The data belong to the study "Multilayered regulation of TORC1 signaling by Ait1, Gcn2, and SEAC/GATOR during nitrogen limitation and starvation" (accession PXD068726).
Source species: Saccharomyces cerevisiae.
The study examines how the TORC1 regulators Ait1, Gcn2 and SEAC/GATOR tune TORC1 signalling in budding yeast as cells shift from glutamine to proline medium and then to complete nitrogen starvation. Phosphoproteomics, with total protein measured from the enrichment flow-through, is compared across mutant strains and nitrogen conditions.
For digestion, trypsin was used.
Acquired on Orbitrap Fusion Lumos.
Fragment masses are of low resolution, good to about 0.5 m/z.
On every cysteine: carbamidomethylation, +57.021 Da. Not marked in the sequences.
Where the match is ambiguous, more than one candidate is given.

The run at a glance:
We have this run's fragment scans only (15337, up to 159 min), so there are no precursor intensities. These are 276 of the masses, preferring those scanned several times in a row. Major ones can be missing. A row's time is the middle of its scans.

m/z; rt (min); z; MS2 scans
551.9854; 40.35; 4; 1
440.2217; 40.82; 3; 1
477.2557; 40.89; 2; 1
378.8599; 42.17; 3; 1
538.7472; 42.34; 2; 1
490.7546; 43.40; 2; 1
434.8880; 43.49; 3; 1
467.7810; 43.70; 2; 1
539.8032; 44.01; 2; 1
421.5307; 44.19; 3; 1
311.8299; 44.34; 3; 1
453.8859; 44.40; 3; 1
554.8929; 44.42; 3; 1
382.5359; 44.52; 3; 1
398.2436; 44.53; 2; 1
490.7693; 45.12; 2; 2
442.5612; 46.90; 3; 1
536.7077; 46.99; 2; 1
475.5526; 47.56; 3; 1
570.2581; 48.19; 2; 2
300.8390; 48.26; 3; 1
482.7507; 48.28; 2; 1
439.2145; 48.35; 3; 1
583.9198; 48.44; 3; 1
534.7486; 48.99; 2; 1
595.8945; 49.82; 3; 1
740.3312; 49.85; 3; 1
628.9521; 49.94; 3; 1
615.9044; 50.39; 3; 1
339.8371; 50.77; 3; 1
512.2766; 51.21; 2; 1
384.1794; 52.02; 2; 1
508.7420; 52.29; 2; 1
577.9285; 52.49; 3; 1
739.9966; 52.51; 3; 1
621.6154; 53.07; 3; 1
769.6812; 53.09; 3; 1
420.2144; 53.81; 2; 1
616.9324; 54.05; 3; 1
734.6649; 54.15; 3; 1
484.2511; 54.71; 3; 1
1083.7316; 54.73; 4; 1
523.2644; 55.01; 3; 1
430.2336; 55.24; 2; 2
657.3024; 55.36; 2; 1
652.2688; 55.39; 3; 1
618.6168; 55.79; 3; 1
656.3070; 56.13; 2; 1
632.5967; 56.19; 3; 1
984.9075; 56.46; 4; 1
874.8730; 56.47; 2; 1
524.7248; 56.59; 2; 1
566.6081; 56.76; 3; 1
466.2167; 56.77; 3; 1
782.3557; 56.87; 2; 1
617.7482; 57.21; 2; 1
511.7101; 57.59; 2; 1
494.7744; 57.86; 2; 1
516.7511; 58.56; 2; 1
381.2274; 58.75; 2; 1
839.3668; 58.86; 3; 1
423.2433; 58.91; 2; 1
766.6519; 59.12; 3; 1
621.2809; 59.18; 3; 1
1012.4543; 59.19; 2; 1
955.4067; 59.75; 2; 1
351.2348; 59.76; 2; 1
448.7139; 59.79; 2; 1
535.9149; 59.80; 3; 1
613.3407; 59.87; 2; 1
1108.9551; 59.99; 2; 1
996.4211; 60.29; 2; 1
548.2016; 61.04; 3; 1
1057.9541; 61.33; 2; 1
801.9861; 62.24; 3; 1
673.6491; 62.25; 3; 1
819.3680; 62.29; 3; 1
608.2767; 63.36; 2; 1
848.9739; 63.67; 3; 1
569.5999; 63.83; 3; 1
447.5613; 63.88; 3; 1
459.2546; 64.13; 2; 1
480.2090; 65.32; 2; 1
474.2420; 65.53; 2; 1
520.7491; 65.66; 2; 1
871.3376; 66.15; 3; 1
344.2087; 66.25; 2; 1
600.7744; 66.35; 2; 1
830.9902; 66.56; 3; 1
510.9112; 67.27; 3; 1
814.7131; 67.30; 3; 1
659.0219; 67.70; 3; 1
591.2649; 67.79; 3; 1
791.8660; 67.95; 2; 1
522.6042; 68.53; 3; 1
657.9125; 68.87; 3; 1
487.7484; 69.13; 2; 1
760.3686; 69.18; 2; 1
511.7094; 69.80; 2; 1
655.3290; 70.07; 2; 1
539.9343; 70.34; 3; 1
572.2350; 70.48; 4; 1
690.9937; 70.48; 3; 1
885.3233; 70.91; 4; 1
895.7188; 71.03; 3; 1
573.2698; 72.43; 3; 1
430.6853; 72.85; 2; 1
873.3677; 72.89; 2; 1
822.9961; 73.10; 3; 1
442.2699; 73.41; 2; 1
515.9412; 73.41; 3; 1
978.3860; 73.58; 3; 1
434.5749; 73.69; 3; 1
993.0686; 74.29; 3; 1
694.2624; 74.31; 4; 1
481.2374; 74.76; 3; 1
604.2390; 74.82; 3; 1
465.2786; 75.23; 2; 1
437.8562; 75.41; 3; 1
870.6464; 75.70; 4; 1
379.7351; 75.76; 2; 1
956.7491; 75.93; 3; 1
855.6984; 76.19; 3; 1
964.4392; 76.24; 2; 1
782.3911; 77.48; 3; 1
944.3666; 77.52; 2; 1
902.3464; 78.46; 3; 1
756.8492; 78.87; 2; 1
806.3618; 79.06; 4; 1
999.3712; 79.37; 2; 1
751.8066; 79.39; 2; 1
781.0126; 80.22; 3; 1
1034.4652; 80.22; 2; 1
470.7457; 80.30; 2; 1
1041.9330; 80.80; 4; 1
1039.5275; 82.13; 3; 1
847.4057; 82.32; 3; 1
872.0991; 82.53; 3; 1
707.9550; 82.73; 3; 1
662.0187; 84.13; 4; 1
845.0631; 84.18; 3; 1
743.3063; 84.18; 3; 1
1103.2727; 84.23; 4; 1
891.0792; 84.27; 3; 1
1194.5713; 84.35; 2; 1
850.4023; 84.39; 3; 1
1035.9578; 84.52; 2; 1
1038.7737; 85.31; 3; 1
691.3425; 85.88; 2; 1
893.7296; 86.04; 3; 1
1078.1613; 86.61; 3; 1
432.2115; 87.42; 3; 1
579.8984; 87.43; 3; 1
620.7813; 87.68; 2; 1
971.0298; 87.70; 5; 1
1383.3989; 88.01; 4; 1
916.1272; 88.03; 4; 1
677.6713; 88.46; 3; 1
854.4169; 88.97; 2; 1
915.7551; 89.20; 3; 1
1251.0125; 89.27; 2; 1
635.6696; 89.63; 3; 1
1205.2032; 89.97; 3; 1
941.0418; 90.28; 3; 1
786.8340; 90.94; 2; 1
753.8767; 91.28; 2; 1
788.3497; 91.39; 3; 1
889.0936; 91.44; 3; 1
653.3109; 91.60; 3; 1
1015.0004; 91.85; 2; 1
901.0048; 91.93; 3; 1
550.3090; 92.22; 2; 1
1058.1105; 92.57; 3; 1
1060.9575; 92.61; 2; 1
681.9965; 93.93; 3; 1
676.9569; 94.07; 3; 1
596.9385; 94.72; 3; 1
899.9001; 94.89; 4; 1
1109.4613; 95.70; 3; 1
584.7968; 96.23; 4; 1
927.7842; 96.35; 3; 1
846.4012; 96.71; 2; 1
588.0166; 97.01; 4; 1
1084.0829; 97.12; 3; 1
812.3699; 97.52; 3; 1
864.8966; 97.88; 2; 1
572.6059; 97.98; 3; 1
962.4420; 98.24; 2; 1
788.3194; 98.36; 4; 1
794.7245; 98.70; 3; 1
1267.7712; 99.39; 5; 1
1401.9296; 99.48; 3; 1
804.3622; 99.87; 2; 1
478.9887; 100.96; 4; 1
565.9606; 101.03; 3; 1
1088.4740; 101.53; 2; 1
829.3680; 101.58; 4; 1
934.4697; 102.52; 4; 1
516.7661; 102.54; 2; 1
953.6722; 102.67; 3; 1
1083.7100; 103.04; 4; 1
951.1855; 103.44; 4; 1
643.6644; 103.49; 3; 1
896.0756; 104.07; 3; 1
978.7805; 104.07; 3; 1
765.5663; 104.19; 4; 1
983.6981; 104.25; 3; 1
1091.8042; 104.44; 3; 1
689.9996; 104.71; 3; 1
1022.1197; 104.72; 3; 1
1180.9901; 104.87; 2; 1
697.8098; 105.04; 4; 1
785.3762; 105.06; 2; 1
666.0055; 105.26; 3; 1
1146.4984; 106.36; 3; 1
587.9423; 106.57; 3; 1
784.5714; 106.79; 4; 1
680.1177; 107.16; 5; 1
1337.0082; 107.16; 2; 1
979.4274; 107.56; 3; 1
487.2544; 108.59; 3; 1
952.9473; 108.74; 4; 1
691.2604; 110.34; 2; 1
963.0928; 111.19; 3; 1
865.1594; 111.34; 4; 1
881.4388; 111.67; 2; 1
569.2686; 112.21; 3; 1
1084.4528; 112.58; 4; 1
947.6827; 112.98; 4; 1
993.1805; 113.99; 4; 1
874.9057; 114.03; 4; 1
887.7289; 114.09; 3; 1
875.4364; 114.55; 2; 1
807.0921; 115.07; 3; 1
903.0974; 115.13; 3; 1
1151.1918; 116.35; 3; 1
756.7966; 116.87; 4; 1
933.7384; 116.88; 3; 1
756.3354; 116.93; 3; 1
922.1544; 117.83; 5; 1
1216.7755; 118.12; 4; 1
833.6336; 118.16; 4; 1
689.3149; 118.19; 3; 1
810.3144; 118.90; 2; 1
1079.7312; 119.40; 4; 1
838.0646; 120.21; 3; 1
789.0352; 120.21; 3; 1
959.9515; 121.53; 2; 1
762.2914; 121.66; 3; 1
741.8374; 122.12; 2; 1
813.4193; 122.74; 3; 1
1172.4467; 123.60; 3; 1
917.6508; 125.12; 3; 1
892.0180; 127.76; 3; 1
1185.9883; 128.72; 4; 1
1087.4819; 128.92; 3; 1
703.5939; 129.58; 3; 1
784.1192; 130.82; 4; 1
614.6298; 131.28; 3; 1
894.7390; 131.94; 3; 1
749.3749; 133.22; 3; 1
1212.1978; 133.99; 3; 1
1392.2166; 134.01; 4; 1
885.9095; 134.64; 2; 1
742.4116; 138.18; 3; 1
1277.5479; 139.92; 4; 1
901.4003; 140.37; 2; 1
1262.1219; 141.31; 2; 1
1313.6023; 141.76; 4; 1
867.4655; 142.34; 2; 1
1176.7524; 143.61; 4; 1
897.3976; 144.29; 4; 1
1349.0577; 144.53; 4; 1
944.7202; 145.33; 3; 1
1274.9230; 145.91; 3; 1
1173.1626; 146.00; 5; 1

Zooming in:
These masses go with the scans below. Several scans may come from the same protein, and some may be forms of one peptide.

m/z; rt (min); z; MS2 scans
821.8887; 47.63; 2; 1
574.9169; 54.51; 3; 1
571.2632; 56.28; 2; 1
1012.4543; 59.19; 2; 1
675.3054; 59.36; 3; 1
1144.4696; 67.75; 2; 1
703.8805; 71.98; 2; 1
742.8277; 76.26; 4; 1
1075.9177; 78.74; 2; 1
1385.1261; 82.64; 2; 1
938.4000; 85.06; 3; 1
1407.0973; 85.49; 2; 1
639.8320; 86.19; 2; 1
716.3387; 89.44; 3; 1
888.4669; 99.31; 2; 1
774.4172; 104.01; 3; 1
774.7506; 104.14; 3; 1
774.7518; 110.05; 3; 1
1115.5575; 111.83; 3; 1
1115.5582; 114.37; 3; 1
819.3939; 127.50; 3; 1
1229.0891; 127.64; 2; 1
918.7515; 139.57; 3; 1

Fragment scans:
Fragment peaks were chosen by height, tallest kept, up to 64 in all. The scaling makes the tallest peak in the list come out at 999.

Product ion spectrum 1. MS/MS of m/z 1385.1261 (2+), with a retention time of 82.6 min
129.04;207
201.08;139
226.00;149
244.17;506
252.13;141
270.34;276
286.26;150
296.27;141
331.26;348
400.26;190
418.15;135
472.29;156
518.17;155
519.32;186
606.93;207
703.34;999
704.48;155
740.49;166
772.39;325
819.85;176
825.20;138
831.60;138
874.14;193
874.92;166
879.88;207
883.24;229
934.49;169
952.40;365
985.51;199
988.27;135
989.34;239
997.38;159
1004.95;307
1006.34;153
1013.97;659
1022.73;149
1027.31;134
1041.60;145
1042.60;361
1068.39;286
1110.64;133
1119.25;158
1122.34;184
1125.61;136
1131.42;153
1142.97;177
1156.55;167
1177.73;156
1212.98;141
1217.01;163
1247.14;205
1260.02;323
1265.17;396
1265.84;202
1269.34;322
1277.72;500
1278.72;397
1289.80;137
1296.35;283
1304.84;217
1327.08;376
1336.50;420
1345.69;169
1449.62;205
Ranking:
1) ISSASTPQTSQGRFT(ph)APTS(ph)PSTSSPK via the M+1 peak: 20%
2) ISSASTPQTS(ph)QGRFTAPTS(ph)PSTSSPK via the M+1 peak: 15%
3) ISSAST(ph)PQTSQGRFTAPTS(ph)PSTSSPK via the M+1 peak: 10%
4) ISSASTPQT(ph)SQGRFTAPTS(ph)PSTSSPK via the M+1 peak: 5%
Localization is not certain.
Protein: LAS seventeen-binding protein 3 (LSB3, P43603), if the peptide is right
Labelled peaks for the leading candidate: 129.04 [y1-H2O] | 201.08 [b2] | 244.17 [y2] | 331.26 [y3] | 400.26 [y4-H2O] | 418.15 [y4] | 519.32 [y5] | 703.34 [y7] | 704.48 [y7 13C] | 772.39 [b8] | 1013.97 [y19-H3PO4^2+] | 1041.60 [y11-H3PO4] | 1068.39 [y10] | 1125.61 [b21^2+] | 1156.55 [y22-H3PO4^2+]

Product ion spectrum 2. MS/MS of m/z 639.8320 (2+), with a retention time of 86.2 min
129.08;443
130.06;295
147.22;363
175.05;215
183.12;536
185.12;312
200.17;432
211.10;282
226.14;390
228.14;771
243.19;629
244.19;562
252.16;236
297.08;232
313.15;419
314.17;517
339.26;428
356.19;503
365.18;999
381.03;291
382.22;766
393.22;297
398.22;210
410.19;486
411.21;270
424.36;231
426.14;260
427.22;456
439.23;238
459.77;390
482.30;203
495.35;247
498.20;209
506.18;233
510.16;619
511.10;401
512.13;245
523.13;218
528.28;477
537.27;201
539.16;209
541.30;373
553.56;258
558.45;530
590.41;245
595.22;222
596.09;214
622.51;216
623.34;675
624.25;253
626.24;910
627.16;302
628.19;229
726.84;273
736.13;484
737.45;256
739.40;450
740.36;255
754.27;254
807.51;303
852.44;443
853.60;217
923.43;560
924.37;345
Ranking:
1) INQALLGASS(ph)PK: 95%
2) INQALLGAS(ph)SPK: 5%
Localization is not certain.
Protein: Chromatin structure-remodeling complex subunit RSC4 (RSC4, Q02206)
Labelled peaks for the leading candidate: 129.08 [y1-H2O] | 147.22 [y1] | 200.17 [a2] | 211.10 [b2-NH3] | 226.14 [y2-H2O] | 228.14 [b2] | 244.19 [y2] | 313.15 [y3-H3PO4] | 356.19 [b3] | 393.22 [y3-H2O] | 410.19 [b4-NH3] | 411.21 [y3] | 427.22 [b4] | 498.20 [y4] | 528.28 [y6-H3PO4] | 626.24 [y6] | 627.16 [y6 13C] | 739.40 [y7] | 740.36 [y7 13C] | 852.44 [y8] | 853.60 [y8 13C] | 923.43 [y9] | 924.37 [y9 13C]

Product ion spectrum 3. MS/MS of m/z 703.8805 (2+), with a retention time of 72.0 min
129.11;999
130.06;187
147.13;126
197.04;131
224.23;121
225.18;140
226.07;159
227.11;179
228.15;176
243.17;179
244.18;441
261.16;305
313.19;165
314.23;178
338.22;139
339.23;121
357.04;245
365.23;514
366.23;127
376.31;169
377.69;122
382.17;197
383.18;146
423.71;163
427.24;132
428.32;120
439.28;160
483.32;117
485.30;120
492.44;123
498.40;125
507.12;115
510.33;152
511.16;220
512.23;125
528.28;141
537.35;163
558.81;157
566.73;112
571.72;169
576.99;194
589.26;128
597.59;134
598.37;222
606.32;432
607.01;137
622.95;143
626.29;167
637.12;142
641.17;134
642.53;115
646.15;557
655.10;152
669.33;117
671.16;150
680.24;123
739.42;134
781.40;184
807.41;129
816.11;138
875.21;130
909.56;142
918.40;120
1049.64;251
Relative to scan 2, this peptide measures about 128.10 Da heavier. The peaks in common include that scan's y1, y2, y4, y6 and y7.
Ranking:
1) KINQALLGASS(ph)PK: 75%
2) KINQALLGAS(ph)SPK: 25%
Localization is not certain.
Protein: Chromatin structure-remodeling complex subunit RSC4 (RSC4, Q02206)
Labelled peaks for the leading candidate: 129.11 [y1-H2O] | 147.13 [y1] | 224.23 [b2-H2O] | 225.18 [b2-NH3] | 226.07 [y2-H2O] | 227.11 [y2-NH3] | 244.18 [y2] | 313.19 [y3-H3PO4] | 338.22 [b3-H2O] | 498.40 [y4] | 528.28 [y6-H3PO4] | 537.35 [b5-H2O] | 626.29 [y6] | 655.10 [precursor-H3PO4^2+] | 739.42 [y7] | 781.40 [b7] | 909.56 [b9]

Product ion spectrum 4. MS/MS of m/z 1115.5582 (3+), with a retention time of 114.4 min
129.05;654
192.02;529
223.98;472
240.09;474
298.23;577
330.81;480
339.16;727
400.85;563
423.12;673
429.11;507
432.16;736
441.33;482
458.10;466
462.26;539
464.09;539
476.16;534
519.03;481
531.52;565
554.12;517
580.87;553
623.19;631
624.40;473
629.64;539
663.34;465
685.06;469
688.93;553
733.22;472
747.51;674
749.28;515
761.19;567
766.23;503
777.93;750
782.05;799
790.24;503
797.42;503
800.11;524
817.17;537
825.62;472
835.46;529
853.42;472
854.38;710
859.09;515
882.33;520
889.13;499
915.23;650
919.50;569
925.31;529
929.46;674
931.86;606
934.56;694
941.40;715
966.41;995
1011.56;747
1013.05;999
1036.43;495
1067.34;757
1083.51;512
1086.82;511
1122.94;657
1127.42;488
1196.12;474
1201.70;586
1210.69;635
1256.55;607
Ranking:
1) AVTRPQLSLTSNS(ph)NTDLALASSSTDTLSSPTK via the M+1 peak: 25%
2) AVTRPQLSLTS(ph)NSNTDLALASSSTDTLSSPTK via the M+1 peak: 20%
3) AVTRPQLSLTSNSNT(ph)DLALASSSTDTLSSPTK via the M+1 peak: 15%
4) AVTRPQLSLTSNSNTDLALAS(ph)SSTDTLSSPTK via the M+1 peak: 10%
Localization is not certain.
Protein: Protein ECM25 (ECM25, P32525), if the peptide is right
Labelled peaks for the leading candidate: 129.05 [y1-H2O] | 432.16 [y4] | 519.03 [y5] | 733.22 [y7] | 766.23 [b7] | 790.24 [y16^2+] | 853.42 [b8] | 966.41 [b9] | 1036.43 [y10] | 1067.34 [b20^2+ or b10] | 1210.69 [y12]

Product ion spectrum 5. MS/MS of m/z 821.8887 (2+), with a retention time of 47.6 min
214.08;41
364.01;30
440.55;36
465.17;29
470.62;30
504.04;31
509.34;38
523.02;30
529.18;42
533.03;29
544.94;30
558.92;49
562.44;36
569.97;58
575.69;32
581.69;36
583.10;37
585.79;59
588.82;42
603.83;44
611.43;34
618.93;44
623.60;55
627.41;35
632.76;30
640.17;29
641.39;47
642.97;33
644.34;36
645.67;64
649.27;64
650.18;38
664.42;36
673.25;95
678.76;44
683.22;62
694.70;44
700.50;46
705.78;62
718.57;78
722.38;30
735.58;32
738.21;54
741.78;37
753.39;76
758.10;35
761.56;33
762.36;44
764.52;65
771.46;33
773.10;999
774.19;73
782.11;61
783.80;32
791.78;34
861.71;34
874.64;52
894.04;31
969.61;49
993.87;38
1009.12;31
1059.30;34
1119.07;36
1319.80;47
Ranking:
1) S(ph)RISSASTPQTSQGR: 80%
Protein: LAS seventeen-binding protein 3 (LSB3, P43603), if the peptide is right
Labelled peaks: 611.43 [b5] | 664.42 [b6-H2O] | 773.10 [precursor-H3PO4^2+] | 874.64 [y8] | 1319.80 [y13]

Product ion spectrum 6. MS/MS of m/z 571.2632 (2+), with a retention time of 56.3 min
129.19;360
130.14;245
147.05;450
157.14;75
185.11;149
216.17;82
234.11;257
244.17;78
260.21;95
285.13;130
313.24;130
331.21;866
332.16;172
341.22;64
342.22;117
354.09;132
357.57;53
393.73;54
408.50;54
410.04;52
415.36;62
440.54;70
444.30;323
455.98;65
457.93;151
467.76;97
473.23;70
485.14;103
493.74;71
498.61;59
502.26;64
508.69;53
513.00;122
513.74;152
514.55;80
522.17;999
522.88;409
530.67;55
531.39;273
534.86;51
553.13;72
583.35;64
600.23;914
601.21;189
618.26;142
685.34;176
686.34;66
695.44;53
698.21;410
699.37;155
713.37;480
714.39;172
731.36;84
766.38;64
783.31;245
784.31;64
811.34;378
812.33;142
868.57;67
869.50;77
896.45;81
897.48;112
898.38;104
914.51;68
Ranking:
1) RQS(ph)MDIPSK: 99%
Protein: Negative regulator of RAS-cAMP pathway (MKS1, P34072)
Labelled peaks: 129.19 [a1] | 147.05 [y1] | 216.17 [y2-H2O] | 234.11 [y2] | 285.13 [b2] | 313.24 [y3-H2O] | 331.21 [y3] | 354.09 [b3-H3PO4] | 444.30 [y4] | 485.14 [b4-H3PO4] | 522.17 [precursor-H3PO4^2+] | 583.35 [b4] | 600.23 [b5-H3PO4] | 601.21 [b5-H3PO4 13C] | 698.21 [b5] | 699.37 [b5 13C] | 713.37 [b6-H3PO4] | 714.39 [b6-H3PO4 13C] | 783.31 [a6] | 811.34 [b6] | 812.33 [b6 13C] | 897.48 [b8-H3PO4]

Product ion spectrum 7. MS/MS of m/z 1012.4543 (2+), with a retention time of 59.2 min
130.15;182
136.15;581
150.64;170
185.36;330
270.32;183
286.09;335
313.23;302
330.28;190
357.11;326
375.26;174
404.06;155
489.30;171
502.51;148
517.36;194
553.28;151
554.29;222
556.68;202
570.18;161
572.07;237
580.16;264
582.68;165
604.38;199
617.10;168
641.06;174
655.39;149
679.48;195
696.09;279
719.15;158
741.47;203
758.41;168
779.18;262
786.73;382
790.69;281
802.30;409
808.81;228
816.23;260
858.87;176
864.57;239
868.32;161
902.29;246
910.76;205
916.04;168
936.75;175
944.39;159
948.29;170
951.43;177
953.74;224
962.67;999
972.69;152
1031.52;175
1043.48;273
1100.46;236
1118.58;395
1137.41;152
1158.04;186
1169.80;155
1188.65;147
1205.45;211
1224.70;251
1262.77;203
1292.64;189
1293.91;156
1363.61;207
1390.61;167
Ranking:
1) TTTASTASSSS(ph)PSSSSQTIR: 75%
Protein: GTPase-activating protein BEM2/IPL2 (BEM2, P39960), if the peptide is right
Labelled peaks: 270.32 [y2-H2O] | 286.09 [b3-H2O] | 357.11 [b4-H2O] | 375.26 [b4] | 517.36 [y4] | 604.38 [y5] | 696.09 [y13^2+] | 944.39 [y9-H2O] | 962.67 [y9] | 1031.52 [y10-H3PO4] | 1118.58 [y11-H3PO4] | 1205.45 [y12-H3PO4] | 1292.64 [y13-H3PO4] | 1363.61 [y14-H3PO4] | 1390.61 [y13]

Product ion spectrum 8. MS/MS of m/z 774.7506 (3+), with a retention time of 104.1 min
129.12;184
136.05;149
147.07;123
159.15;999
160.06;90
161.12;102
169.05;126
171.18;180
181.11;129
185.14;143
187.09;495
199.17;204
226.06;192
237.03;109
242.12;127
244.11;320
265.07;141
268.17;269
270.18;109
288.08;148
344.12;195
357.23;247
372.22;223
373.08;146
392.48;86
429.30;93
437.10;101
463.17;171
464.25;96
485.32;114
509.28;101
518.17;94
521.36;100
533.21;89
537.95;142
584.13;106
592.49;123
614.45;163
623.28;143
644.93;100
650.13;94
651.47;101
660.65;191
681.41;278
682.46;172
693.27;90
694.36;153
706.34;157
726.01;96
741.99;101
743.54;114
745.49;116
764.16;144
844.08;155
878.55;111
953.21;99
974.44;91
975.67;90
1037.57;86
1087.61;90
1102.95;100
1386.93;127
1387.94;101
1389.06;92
Ranking:
1) SVTSPTYTPVALQNT(ph)PVLKPK via the M+1 peak: 95%
Protein: Protein ECM25 (ECM25, P32525)
Labelled peaks: 136.05 [imm Y] | 147.07 [y1] | 159.15 [a2] | 169.05 [b2-H2O] | 187.09 [b2] | 244.11 [y2] | 270.18 [b3-H2O] | 288.08 [b3] | 357.23 [b4-H2O] | 372.22 [y3] | 485.32 [y4] | 644.93 [y11^2+] | 681.41 [y6] | 694.36 [y12^2+] | 741.99 [precursor-H3PO4^3+] | 878.55 [y8-H3PO4] | 974.44 [y17^2+]

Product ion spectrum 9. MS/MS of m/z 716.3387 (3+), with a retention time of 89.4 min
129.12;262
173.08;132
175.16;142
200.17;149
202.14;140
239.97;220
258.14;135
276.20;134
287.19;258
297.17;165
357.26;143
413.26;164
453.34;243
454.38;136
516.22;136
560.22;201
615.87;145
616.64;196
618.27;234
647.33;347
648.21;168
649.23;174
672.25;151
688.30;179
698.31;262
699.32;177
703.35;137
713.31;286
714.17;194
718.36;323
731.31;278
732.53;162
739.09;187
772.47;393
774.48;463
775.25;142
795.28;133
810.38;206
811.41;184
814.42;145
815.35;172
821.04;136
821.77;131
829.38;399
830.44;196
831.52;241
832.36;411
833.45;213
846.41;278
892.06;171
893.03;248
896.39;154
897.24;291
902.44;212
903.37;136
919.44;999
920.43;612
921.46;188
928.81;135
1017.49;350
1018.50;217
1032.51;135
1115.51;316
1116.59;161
Ranking:
1) RAS(ph)SSFLNGNISNASFHTR via the M+1 peak: 30%
2) RAS(ph)SSFLN(deam)GNISNASFHTR: 30%
3) RASS(ph)SFLNGNISNASFHTR via the M+1 peak: 20%
4) RASSS(ph)FLNGNISNASFHTR via the M+1 peak: 10%
Protein: Suppressor of lethality of KEX2 GAS1 double null mutant protein 1 (SKG1, P36169)
Labelled peaks for the leading candidate: 129.12 [a1] | 175.16 [y1] | 200.17 [a2] | 258.14 [y2-H2O] | 276.20 [y2] | 297.17 [b3-H3PO4] | 413.26 [y3] | 560.22 [y4] | 618.27 [b6-H3PO4] | 647.33 [y5] | 648.21 [y5 13C] | 688.30 [a6] | 698.31 [b6-H2O] | 718.36 [y6] | 731.31 [b7-H3PO4] | 814.42 [y7-H2O] | 815.35 [y7-NH3] | 829.38 [b7] | 830.44 [b7 13C] | 832.36 [y7] | 833.45 [y7 13C] | 902.44 [b9-H3PO4 or y8-NH3] | 919.44 [y8] | 920.43 [y8 13C] | 1032.51 [y9]

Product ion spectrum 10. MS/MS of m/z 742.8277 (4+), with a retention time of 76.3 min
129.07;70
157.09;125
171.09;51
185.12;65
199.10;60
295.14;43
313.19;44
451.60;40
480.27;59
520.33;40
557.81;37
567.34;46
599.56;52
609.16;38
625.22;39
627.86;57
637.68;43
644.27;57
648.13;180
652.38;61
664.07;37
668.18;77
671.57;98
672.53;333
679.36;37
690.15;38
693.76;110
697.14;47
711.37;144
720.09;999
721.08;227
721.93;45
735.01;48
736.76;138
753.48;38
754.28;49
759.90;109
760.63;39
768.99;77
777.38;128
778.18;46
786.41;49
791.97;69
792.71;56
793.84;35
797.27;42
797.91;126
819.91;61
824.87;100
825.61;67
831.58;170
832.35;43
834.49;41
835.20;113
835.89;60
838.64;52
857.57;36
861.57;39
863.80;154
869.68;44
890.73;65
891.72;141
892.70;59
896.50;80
Ranking:
1) LAPTNS(ph)GGS(ph)GGKLDDPSGASSYYASHRR: 50%
2) LAPT(ph)NSGGS(ph)GGKLDDPSGASSYYASHRR: 30%
3) LAPT(ph)NS(ph)GGSGGKLDDPSGASSYYASHRR: 20%
Localization is not certain.
Protein: LAS seventeen-binding protein 3 (LSB3, P43603)
Labelled peaks for the leading candidate: 157.09 [a2 or y1-H2O] | 185.12 [b2] | 480.27 [b5-NH3] | 671.57 [y12^2+] | 720.09 [y13^2+] | 777.38 [y14^2+] | 824.87 [y23^3+] | 835.20 [y15^2+] | 891.72 [y16^2+]

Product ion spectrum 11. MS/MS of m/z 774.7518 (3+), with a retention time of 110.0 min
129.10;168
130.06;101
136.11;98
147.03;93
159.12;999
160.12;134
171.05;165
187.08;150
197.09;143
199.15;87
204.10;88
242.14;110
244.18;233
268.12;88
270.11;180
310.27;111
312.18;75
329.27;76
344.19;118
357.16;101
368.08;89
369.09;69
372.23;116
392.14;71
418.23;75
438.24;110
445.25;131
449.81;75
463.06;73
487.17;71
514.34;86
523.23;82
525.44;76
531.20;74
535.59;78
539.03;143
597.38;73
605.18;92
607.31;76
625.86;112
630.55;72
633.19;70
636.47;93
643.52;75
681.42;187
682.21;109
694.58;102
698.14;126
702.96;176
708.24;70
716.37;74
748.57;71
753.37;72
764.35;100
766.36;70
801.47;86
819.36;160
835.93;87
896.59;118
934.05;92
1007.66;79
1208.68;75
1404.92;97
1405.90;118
Ranking:
1) SVTS(ph)PTYTPVALQNTPVLKPK via the M+1 peak: 50%
2) SVT(ph)SPTYTPVALQNTPVLKPK via the M+1 peak: 40%
3) S(ph)VTSPTYTPVALQNTPVLKPK via the M+1 peak: 10%
Localization is not certain.
Protein: Protein ECM25 (ECM25, P32525)
Labelled peaks for the leading candidate: 129.10 [y1-H2O] | 136.11 [imm Y] | 147.03 [y1] | 159.12 [a2] | 187.08 [b2] | 244.18 [y2] | 270.11 [b3-H2O] | 357.16 [b4-H3PO4] | 372.23 [y3] | 605.18 [y11^2+] | 681.42 [y6] | 702.96 [y13^2+] | 753.37 [y14^2+] | 819.36 [b8-H3PO4] | 896.59 [y8] | 934.05 [y17^2+] | 1007.66 [y9-NH3] | 1208.68 [y11] | 1404.92 [y13]

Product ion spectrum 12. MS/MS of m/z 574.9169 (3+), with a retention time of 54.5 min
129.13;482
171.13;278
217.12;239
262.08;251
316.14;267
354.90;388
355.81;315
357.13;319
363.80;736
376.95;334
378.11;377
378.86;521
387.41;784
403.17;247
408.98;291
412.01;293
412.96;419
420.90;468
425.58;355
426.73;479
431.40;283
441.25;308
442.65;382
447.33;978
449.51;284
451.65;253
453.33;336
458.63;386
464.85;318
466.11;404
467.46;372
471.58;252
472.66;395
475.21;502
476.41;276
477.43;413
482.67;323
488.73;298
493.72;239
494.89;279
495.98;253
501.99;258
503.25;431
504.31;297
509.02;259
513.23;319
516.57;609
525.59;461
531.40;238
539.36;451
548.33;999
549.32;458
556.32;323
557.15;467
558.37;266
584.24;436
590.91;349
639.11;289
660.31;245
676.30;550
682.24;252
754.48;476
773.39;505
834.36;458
Ranking:
1) SRISS(ph)AST(ph)PQTSQGR: 30%
2) SRIS(ph)SAST(ph)PQTSQGR: 25%
3) SRISSAS(ph)T(ph)PQTSQGR: 15%
4) S(ph)RISSAST(ph)PQTSQGR: 10%
Localization is not certain.
Protein: LAS seventeen-binding protein 3 (LSB3, P43603), if the peptide is right
Labelled peaks for the leading candidate: 357.13 [b3] | 387.41 [y7^2+] | 426.73 [b8-H3PO4^2+] | 447.33 [y4] | 539.36 [b10-H3PO4^2+] | 548.33 [y5] | 549.32 [y5 13C] | 557.15 [y10^2+] | 639.11 [b11^2+] | 676.30 [y6] | 682.24 [b6 or b12^2+] | 773.39 [y7]

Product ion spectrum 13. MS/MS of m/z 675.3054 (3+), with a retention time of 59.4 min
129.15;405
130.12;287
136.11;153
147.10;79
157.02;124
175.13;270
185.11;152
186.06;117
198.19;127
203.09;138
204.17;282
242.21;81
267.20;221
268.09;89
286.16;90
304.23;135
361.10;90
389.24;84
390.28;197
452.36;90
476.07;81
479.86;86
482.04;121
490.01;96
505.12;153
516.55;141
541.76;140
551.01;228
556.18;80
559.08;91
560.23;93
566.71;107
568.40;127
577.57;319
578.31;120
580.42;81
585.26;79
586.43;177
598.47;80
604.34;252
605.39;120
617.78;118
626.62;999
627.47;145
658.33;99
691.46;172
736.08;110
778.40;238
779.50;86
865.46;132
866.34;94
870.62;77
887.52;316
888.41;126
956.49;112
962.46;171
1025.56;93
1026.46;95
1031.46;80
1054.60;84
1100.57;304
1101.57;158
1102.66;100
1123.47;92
Ranking:
1) TTTASTASSSS(ph)PSSSSQTIR: 65%
2) TTTASTASS(ph)SSPSSSSQTIR: 5%
3) TTTAS(ph)TASSSSPSSSSQTIR: 5%
4) TTTASTASSS(ph)SPSSSSQTIR: 5%
Localization is not certain.
Protein: GTPase-activating protein BEM2/IPL2 (BEM2, P39960)
Labelled peaks for the leading candidate: 175.13 [y1] | 185.11 [b2-H2O] | 203.09 [b2] | 286.16 [b3-H2O] | 304.23 [b3] | 389.24 [y3] | 556.18 [y10-H2O^2+] | 580.42 [b12^2+] | 604.34 [y5] | 605.39 [y5 13C] | 658.33 [b14-H2O^2+] | 691.46 [y6] | 778.40 [y7] | 779.50 [y7 13C] | 865.46 [y8] | 866.34 [y8 13C] | 962.46 [y9] | 1031.46 [y10-H3PO4]

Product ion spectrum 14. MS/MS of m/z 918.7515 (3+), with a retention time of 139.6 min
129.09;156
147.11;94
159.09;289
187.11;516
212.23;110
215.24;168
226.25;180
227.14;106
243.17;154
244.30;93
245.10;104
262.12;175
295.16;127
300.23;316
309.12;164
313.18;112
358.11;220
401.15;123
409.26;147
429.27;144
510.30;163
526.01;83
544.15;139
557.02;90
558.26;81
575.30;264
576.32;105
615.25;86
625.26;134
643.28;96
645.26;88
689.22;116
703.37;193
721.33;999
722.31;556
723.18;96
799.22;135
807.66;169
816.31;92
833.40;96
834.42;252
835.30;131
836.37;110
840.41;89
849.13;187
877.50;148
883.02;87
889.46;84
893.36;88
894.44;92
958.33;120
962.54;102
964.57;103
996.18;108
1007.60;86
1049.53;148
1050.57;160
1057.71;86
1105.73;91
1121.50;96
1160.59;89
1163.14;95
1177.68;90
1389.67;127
Ranking:
1) DALEDVFAT(ph)PKS(ph)AAQSQLPNTFDK via the M+1 peak: 95%
Protein: Suppressor of lethality of KEX2 GAS1 double null mutant protein 1 (SKG1, P36169)
Labelled peaks: 129.09 [y1-H2O] | 147.11 [y1] | 159.09 [a2] | 187.11 [b2] | 245.10 [y2-NH3] | 262.12 [y2] | 300.23 [b3] | 409.26 [y3] | 429.27 [b4] | 510.30 [y4] | 544.15 [b5] | 643.28 [b6] | 703.37 [y6-H2O] | 721.33 [y6] | 722.31 [y6 13C] | 807.66 [y15-H3PO4^2+ or y14^2+] | 833.40 [a8] | 834.42 [y7] | 835.30 [y7 13C] | 962.54 [y8] | 1049.53 [y9] | 1105.73 [y19^2+] | 1121.50 [b10-H2O] | 1160.59 [y10-NH3] | 1163.14 [y20^2+] | 1177.68 [y10]

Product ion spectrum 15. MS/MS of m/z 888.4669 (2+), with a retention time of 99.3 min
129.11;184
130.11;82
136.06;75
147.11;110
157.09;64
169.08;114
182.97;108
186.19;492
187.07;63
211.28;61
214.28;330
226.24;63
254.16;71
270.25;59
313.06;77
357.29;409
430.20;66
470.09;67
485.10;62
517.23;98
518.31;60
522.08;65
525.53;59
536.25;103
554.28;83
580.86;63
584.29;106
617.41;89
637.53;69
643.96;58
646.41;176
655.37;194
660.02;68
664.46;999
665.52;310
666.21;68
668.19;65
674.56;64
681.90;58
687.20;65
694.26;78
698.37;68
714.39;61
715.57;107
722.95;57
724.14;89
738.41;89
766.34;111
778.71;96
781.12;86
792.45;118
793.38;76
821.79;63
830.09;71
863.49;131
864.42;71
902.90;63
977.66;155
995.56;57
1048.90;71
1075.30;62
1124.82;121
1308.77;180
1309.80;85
Ranking:
1) NVSS(ph)PSFNAKPPLPIK: 75%
2) NVS(ph)SPSFNAKPPLPIK: 25%
Localization is not certain.
Protein: Protein ECM25 (ECM25, P32525)
Labelled peaks for the leading candidate: 129.11 [y1-H2O] | 147.11 [y1] | 186.19 [a2] | 214.28 [b2] | 357.29 [y3] | 554.28 [b6-H3PO4] | 646.41 [y6-H2O] | 655.37 [y12^2+] | 664.46 [y6] | 665.52 [y6 13C] | 738.41 [y13^2+] | 766.34 [b15-H3PO4^2+] | 792.45 [y7] | 793.38 [y7 13C] | 863.49 [y8] | 864.42 [y8 13C] | 977.66 [y9] | 1124.82 [y10] | 1308.77 [y12] | 1309.80 [y12 13C]

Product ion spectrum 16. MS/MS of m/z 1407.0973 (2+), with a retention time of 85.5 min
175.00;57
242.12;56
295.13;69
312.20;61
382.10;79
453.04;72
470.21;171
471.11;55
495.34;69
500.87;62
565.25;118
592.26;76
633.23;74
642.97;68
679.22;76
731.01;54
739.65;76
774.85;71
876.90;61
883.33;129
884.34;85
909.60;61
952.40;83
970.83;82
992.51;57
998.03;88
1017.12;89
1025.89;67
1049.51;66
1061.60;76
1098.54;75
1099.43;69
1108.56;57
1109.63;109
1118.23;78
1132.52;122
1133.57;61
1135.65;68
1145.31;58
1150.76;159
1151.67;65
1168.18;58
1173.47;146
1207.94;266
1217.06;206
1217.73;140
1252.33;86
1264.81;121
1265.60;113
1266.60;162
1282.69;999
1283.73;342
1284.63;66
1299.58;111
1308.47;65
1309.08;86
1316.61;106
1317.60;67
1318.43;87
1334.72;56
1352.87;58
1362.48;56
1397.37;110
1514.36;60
Ranking:
1) LAPTNS(ph)GGS(ph)GGKLDDPSGASSYYASHR via the M+1 peak: 30%
2) LAPT(ph)NSGGS(ph)GGKLDDPSGASSYYASHR via the M+1 peak: 20%
3) LAPTNS(ph)GGSGGKLDDPS(ph)GASSYYASHR via the M+1 peak: 15%
4) LAPT(ph)NSGGSGGKLDDPS(ph)GASSYYASHR via the M+1 peak: 10%
Localization is not certain.
Protein: LAS seventeen-binding protein 3 (LSB3, P43603), if the peptide is right
Labelled peaks for the leading candidate: 175.00 [y1] | 295.13 [y2-NH3] | 312.20 [y2] | 382.10 [y3-NH3] | 453.04 [y4-NH3] | 470.21 [y4] | 471.11 [y4 13C] | 633.23 [y5] | 883.33 [y7] | 884.34 [y7 13C] | 952.40 [y8-H2O] | 1025.89 [y21-H3PO4^2+] | 1098.54 [y10] | 1109.63 [y22-H3PO4^2+] | 1217.06 [y24-H3PO4^2+] | 1282.69 [y12] | 1283.73 [y12 13C]

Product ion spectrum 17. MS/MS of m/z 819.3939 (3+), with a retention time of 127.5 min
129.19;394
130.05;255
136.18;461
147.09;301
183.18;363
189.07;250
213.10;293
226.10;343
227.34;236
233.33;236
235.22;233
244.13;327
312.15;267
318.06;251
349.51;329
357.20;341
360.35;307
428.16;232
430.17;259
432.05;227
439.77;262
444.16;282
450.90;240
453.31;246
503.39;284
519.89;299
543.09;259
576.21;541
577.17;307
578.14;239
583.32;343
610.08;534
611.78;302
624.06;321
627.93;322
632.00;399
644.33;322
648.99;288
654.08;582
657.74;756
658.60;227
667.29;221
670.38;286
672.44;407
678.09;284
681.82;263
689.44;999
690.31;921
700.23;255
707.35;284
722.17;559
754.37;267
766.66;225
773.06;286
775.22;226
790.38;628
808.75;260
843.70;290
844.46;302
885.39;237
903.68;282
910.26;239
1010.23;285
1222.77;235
Ranking:
1) TPSADSLPLSNSS(ph)TDLTISDNIK: 25%
2) TPSADSLPLSNS(ph)STDLTISDNIK: 20%
3) TPSADSLPLSNSST(ph)DLTISDNIK: 20%
4) TPSADSLPLS(ph)NSSTDLTISDNIK: 15%
Localization is not certain.
Protein: Protein ECM25 (ECM25, P32525), if the peptide is right
Labelled peaks for the leading candidate: 129.19 [y1-H2O] | 147.09 [y1] | 357.20 [b4] | 576.21 [y5] | 672.44 [b7] | 689.44 [y6] | 790.38 [y7] | 844.46 [y15^2+] | 903.68 [y8]

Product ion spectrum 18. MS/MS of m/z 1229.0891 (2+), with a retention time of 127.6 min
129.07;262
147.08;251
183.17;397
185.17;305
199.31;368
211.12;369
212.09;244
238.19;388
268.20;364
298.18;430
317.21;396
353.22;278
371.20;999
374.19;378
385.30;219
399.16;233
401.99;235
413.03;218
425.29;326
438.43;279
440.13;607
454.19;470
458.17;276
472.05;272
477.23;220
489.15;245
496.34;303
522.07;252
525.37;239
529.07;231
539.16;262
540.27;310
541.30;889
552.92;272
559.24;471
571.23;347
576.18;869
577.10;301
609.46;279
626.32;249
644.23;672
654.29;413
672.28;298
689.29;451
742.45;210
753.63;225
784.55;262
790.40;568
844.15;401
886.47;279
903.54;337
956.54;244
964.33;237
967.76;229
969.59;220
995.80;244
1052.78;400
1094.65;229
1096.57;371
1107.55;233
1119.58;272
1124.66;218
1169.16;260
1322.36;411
Ranking:
1) TPSADSLPLSNSS(ph)TDLTISDNIK via the M+1 peak: 40%
2) TPSADSLPLSNS(ph)STDLTISDNIK via the M+1 peak: 35%
3) TPSADSLPLS(ph)NSSTDLTISDNIK via the M+1 peak: 15%
4) TPSADSLPLSNSST(ph)DLTISDNIK via the M+1 peak: 5%
Localization is not certain.
Protein: Protein ECM25 (ECM25, P32525)
Labelled peaks for the leading candidate: 129.07 [y1-H2O] | 147.08 [y1] | 199.31 [b2] | 268.20 [b3-H2O] | 374.19 [y3] | 454.19 [b5-H2O] | 472.05 [b5] | 489.15 [y4] | 541.30 [b6-H2O] | 559.24 [b6] | 576.18 [y5] | 577.10 [y5 13C] | 644.23 [y11^2+ or a7] | 654.29 [b7-H2O] | 672.28 [b7] | 689.29 [y6] | 790.40 [y7] | 844.15 [y16-H3PO4^2+ or y15^2+] | 886.47 [y8-NH3] | 903.54 [y8] | 969.59 [b10] | 1119.58 [y10] | 1169.16 [y22-H2O^2+]

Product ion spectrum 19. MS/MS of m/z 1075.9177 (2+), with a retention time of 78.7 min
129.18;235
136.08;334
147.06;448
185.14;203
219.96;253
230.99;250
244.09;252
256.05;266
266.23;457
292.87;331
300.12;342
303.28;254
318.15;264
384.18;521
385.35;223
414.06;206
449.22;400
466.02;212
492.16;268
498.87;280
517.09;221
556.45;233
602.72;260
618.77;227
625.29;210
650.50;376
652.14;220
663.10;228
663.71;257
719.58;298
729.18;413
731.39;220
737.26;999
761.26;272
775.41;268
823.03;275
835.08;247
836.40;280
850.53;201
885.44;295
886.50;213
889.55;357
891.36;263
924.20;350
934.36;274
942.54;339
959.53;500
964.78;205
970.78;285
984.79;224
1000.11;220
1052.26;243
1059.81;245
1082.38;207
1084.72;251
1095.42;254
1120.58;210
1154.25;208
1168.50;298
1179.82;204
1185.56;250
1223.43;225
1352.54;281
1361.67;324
Ranking:
1) DDSPSVCS(ph)EDEISNSSSQK: 55%
2) DDSPS(ph)VCSEDEISNSSSQK: 25%
3) DDS(ph)PSVCSEDEISNSSSQK: 15%
Localization is not certain.
Protein: GTPase-activating protein BEM2/IPL2 (BEM2, P39960)
Labelled peaks for the leading candidate: 147.06 [y1] | 230.99 [b2] | 300.12 [b3-H2O] | 318.15 [b3] | 449.22 [y4] | 737.26 [y7] | 761.26 [b7] | 850.53 [y8] | 1154.25 [b10-H2O] | 1223.43 [y11]

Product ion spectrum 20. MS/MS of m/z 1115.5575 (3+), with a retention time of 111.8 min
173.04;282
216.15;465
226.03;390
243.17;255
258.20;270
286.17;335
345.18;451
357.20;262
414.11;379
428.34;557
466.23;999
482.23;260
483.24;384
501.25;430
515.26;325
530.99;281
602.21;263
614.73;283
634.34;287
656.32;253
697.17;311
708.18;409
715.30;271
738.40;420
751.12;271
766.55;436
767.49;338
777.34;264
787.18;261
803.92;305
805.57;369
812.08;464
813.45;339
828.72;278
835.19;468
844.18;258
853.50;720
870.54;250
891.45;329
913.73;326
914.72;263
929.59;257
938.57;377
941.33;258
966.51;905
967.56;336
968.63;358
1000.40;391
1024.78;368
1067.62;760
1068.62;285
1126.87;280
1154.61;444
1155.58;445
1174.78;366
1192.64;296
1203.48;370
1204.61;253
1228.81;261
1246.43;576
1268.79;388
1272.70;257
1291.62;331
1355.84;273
Ranking:
1) AVTRPQLSLTSNSNTDLALASSSTDTLSS(ph)PTK via the M+1 peak: 90%
Protein: Protein ECM25 (ECM25, P32525)
Labelled peaks: 173.04 [y3^2+] | 345.18 [y3] | 428.34 [b4] | 501.25 [y5-H3PO4] | 515.26 [y9^2+] | 602.21 [y11^2+] | 766.55 [b7] | 813.45 [y7] | 853.50 [b8] | 966.51 [b9] | 967.56 [b9 13C] | 1024.78 [y29^3+] | 1067.62 [b10] | 1068.62 [b10 13C] | 1154.61 [b11] | 1192.64 [y12-H3PO4] | 1203.48 [y11] | 1204.61 [y11 13C] | 1246.43 [y24^2+] | 1268.79 [b12] | 1355.84 [b13]

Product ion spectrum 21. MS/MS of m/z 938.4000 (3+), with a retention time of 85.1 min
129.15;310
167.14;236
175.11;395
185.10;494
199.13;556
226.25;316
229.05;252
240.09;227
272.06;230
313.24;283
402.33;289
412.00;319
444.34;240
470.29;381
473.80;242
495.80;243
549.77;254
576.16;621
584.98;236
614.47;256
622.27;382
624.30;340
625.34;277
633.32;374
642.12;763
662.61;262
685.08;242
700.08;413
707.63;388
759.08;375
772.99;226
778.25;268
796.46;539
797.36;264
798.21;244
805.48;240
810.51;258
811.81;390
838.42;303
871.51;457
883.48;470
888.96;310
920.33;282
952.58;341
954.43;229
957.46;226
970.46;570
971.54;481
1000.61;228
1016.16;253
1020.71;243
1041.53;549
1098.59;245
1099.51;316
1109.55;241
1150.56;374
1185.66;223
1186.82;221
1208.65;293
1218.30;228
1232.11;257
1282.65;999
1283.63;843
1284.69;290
Ranking:
1) LAPTNS(ph)GGS(ph)GGKLDDPSGASSYYASHR via the M+1 peak: 70%
2) LAPT(ph)NSGGS(ph)GGKLDDPSGASSYYASHR via the M+1 peak: 15%
3) LAPT(ph)NS(ph)GGSGGKLDDPSGASSYYASHR via the M+1 peak: 10%
Localization is not certain.
Protein: LAS seventeen-binding protein 3 (LSB3, P43603)
Labelled peaks for the leading candidate: 167.14 [b2-H2O] | 175.11 [y1] | 185.10 [b2] | 470.29 [y4] | 549.77 [y10^2+] | 633.32 [y5] | 772.99 [y22^3+] | 778.25 [b8] | 796.46 [y6] | 797.36 [y6 13C] | 883.48 [y7] | 970.46 [y8] | 1041.53 [y9] | 1098.59 [y10] | 1109.55 [y22-H3PO4^2+] | 1185.66 [y11] | 1282.65 [y12] | 1283.63 [y12 13C]

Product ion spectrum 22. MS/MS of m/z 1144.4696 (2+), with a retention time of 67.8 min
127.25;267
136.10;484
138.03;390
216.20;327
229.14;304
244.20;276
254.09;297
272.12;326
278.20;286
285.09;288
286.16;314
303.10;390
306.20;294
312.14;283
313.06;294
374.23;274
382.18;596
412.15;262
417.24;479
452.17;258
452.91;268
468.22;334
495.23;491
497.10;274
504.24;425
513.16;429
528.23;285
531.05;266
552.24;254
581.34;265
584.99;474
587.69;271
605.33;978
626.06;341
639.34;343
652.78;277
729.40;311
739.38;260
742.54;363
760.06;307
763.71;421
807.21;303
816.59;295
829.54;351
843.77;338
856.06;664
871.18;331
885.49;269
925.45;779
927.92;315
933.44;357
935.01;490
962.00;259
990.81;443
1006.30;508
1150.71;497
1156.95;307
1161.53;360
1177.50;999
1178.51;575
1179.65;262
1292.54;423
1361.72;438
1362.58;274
Ranking:
1) LDNTSIANS(ph)NGN(deam)GNDDTSNQR: 45%
2) LDNTSIANS(ph)N(deam)GNGNDDTSNQR: 40%
Protein: Negative regulator of RAS-cAMP pathway (MKS1, P34072)
Labelled peaks for the leading candidate: 229.14 [b2] | 303.10 [y2] | 417.24 [y3] | 504.24 [y4] | 513.16 [b5-H2O] | 552.24 [y10-H2O^2+] | 605.33 [y5] | 829.54 [b8] | 1006.30 [y9] | 1178.51 [y11] | 1179.65 [y11 13C] | 1292.54 [y12]

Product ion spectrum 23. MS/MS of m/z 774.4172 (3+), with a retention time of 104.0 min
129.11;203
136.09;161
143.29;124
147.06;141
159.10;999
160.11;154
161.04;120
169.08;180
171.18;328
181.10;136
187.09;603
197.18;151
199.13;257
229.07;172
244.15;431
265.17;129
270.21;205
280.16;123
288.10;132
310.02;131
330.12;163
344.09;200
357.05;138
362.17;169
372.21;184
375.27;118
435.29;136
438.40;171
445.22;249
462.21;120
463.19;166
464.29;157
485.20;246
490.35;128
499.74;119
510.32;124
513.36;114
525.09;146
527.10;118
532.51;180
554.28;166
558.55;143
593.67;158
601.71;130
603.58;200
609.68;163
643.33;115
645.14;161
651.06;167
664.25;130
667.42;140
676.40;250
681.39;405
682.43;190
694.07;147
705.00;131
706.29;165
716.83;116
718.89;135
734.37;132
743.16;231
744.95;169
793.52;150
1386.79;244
Ranking:
1) SVTSPTYTPVALQNT(ph)PVLKPK: 98%
Protein: Protein ECM25 (ECM25, P32525)
Labelled peaks: 129.11 [y1-H2O] | 136.09 [imm Y] | 147.06 [y1] | 159.10 [a2] | 169.08 [b2-H2O] | 187.09 [b2] | 244.15 [y2] | 288.10 [b3] | 357.05 [b4-H2O] | 372.21 [y3] | 375.27 [b4] | 485.20 [y4] | 609.68 [y10^2+ or b12^2+] | 681.39 [y6] | 682.43 [y6 13C] | 743.16 [y13^2+] | 793.52 [y14^2+] | 1386.79 [y13-H3PO4]

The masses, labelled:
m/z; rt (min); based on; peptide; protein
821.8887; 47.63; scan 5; S(ph)RISSASTPQTSQGR (uncertain); LSB3, if the peptide is right
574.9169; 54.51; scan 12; SRISS(ph)AST(ph)PQTSQGR (only a guess); LSB3, if the peptide is right
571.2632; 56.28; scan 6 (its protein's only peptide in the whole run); RQS(ph)MDIPSK; MKS1 (rests on one peptide)
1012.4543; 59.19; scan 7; TTTASTASSSS(ph)PSSSSQTIR (uncertain); BEM2, if the peptide is right
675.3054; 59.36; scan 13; TTTASTASSSS(ph)PSSSSQTIR (site uncertain); BEM2
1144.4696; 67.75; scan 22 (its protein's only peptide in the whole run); LDNTSIANS(ph)NGN(deam)GNDDTSNQR (uncertain); MKS1 (rests on one peptide)
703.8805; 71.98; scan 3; KINQALLGASS(ph)PK (site uncertain); RSC4
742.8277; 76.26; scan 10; LAPTNS(ph)GGS(ph)GGKLDDPSGASSYYASHRR (site uncertain); LSB3
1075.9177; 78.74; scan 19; DDSPSVCS(ph)EDEISNSSSQK (site uncertain); BEM2
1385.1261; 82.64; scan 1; ISSASTPQTSQGRFT(ph)APTS(ph)PSTSSPK via the M+1 peak (only a guess); LSB3, if the peptide is right
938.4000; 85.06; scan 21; LAPTNS(ph)GGS(ph)GGKLDDPSGASSYYASHR via the M+1 peak (site uncertain); LSB3
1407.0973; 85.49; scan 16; LAPTNS(ph)GGS(ph)GGKLDDPSGASSYYASHR via the M+1 peak (only a guess); LSB3, if the peptide is right
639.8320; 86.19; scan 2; INQALLGASS(ph)PK (site uncertain); RSC4
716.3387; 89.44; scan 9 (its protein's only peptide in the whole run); RAS(ph)SSFLNGNISNASFHTR via the M+1 peak (modification uncertain); SKG1 (rests on one peptide)
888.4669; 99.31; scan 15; NVSS(ph)PSFNAKPPLPIK (site uncertain); ECM25
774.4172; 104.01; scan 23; SVTSPTYTPVALQNT(ph)PVLKPK; ECM25
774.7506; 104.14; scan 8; SVTSPTYTPVALQNT(ph)PVLKPK via the M+1 peak; ECM25
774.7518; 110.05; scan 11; SVTS(ph)PTYTPVALQNTPVLKPK via the M+1 peak (site uncertain); ECM25
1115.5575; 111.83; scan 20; AVTRPQLSLTSNSNTDLALASSSTDTLSS(ph)PTK via the M+1 peak; ECM25
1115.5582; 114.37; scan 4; AVTRPQLSLTSNS(ph)NTDLALASSSTDTLSSPTK via the M+1 peak (only a guess); ECM25, if the peptide is right
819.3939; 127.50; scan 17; TPSADSLPLSNSS(ph)TDLTISDNIK (only a guess); ECM25, if the peptide is right
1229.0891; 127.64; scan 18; TPSADSLPLSNSS(ph)TDLTISDNIK via the M+1 peak (site uncertain); ECM25
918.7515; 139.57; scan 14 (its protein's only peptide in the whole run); DALEDVFAT(ph)PKS(ph)AAQSQLPNTFDK via the M+1 peak; SKG1 (rests on one peptide)

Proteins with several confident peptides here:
- Scans 2 and 3: 2 peptides of Chromatin structure-remodeling complex subunit RSC4 (RSC4, Q02206). These scans cover residues 189-201 of its 625 residues.
- Scans 6 and 22: 2 peptides of Negative regulator of RAS-cAMP pathway (MKS1, P34072). These scans cover residues 516-524 and 550-570 of its 584 residues.
- Scans 8, 11, 15, 18, 20 and 23: 4 peptides of Protein ECM25 (ECM25, P32525). These scans cover residues 408-428 and 433-503 of its 599 residues. Scans 4 and 17 may belong here too.
- Scans 9 and 14: 2 peptides of Suppressor of lethality of KEX2 GAS1 double null mutant protein 1 (SKG1, P36169). These scans cover residues 236-254 and 265-288 of its 355 residues.
- Scans 10 and 21: 2 peptides of LAS seventeen-binding protein 3 (LSB3, P43603). These scans cover residues 295-322 of its 459 residues. Scans 1, 5, 12 and 16 may belong here too.
- Scans 13 and 19: 2 peptides of GTPase-activating protein BEM2/IPL2 (BEM2, P39960). These scans cover residues 28-47 and 122-140 of its 2167 residues. Scan 7 may belong here too.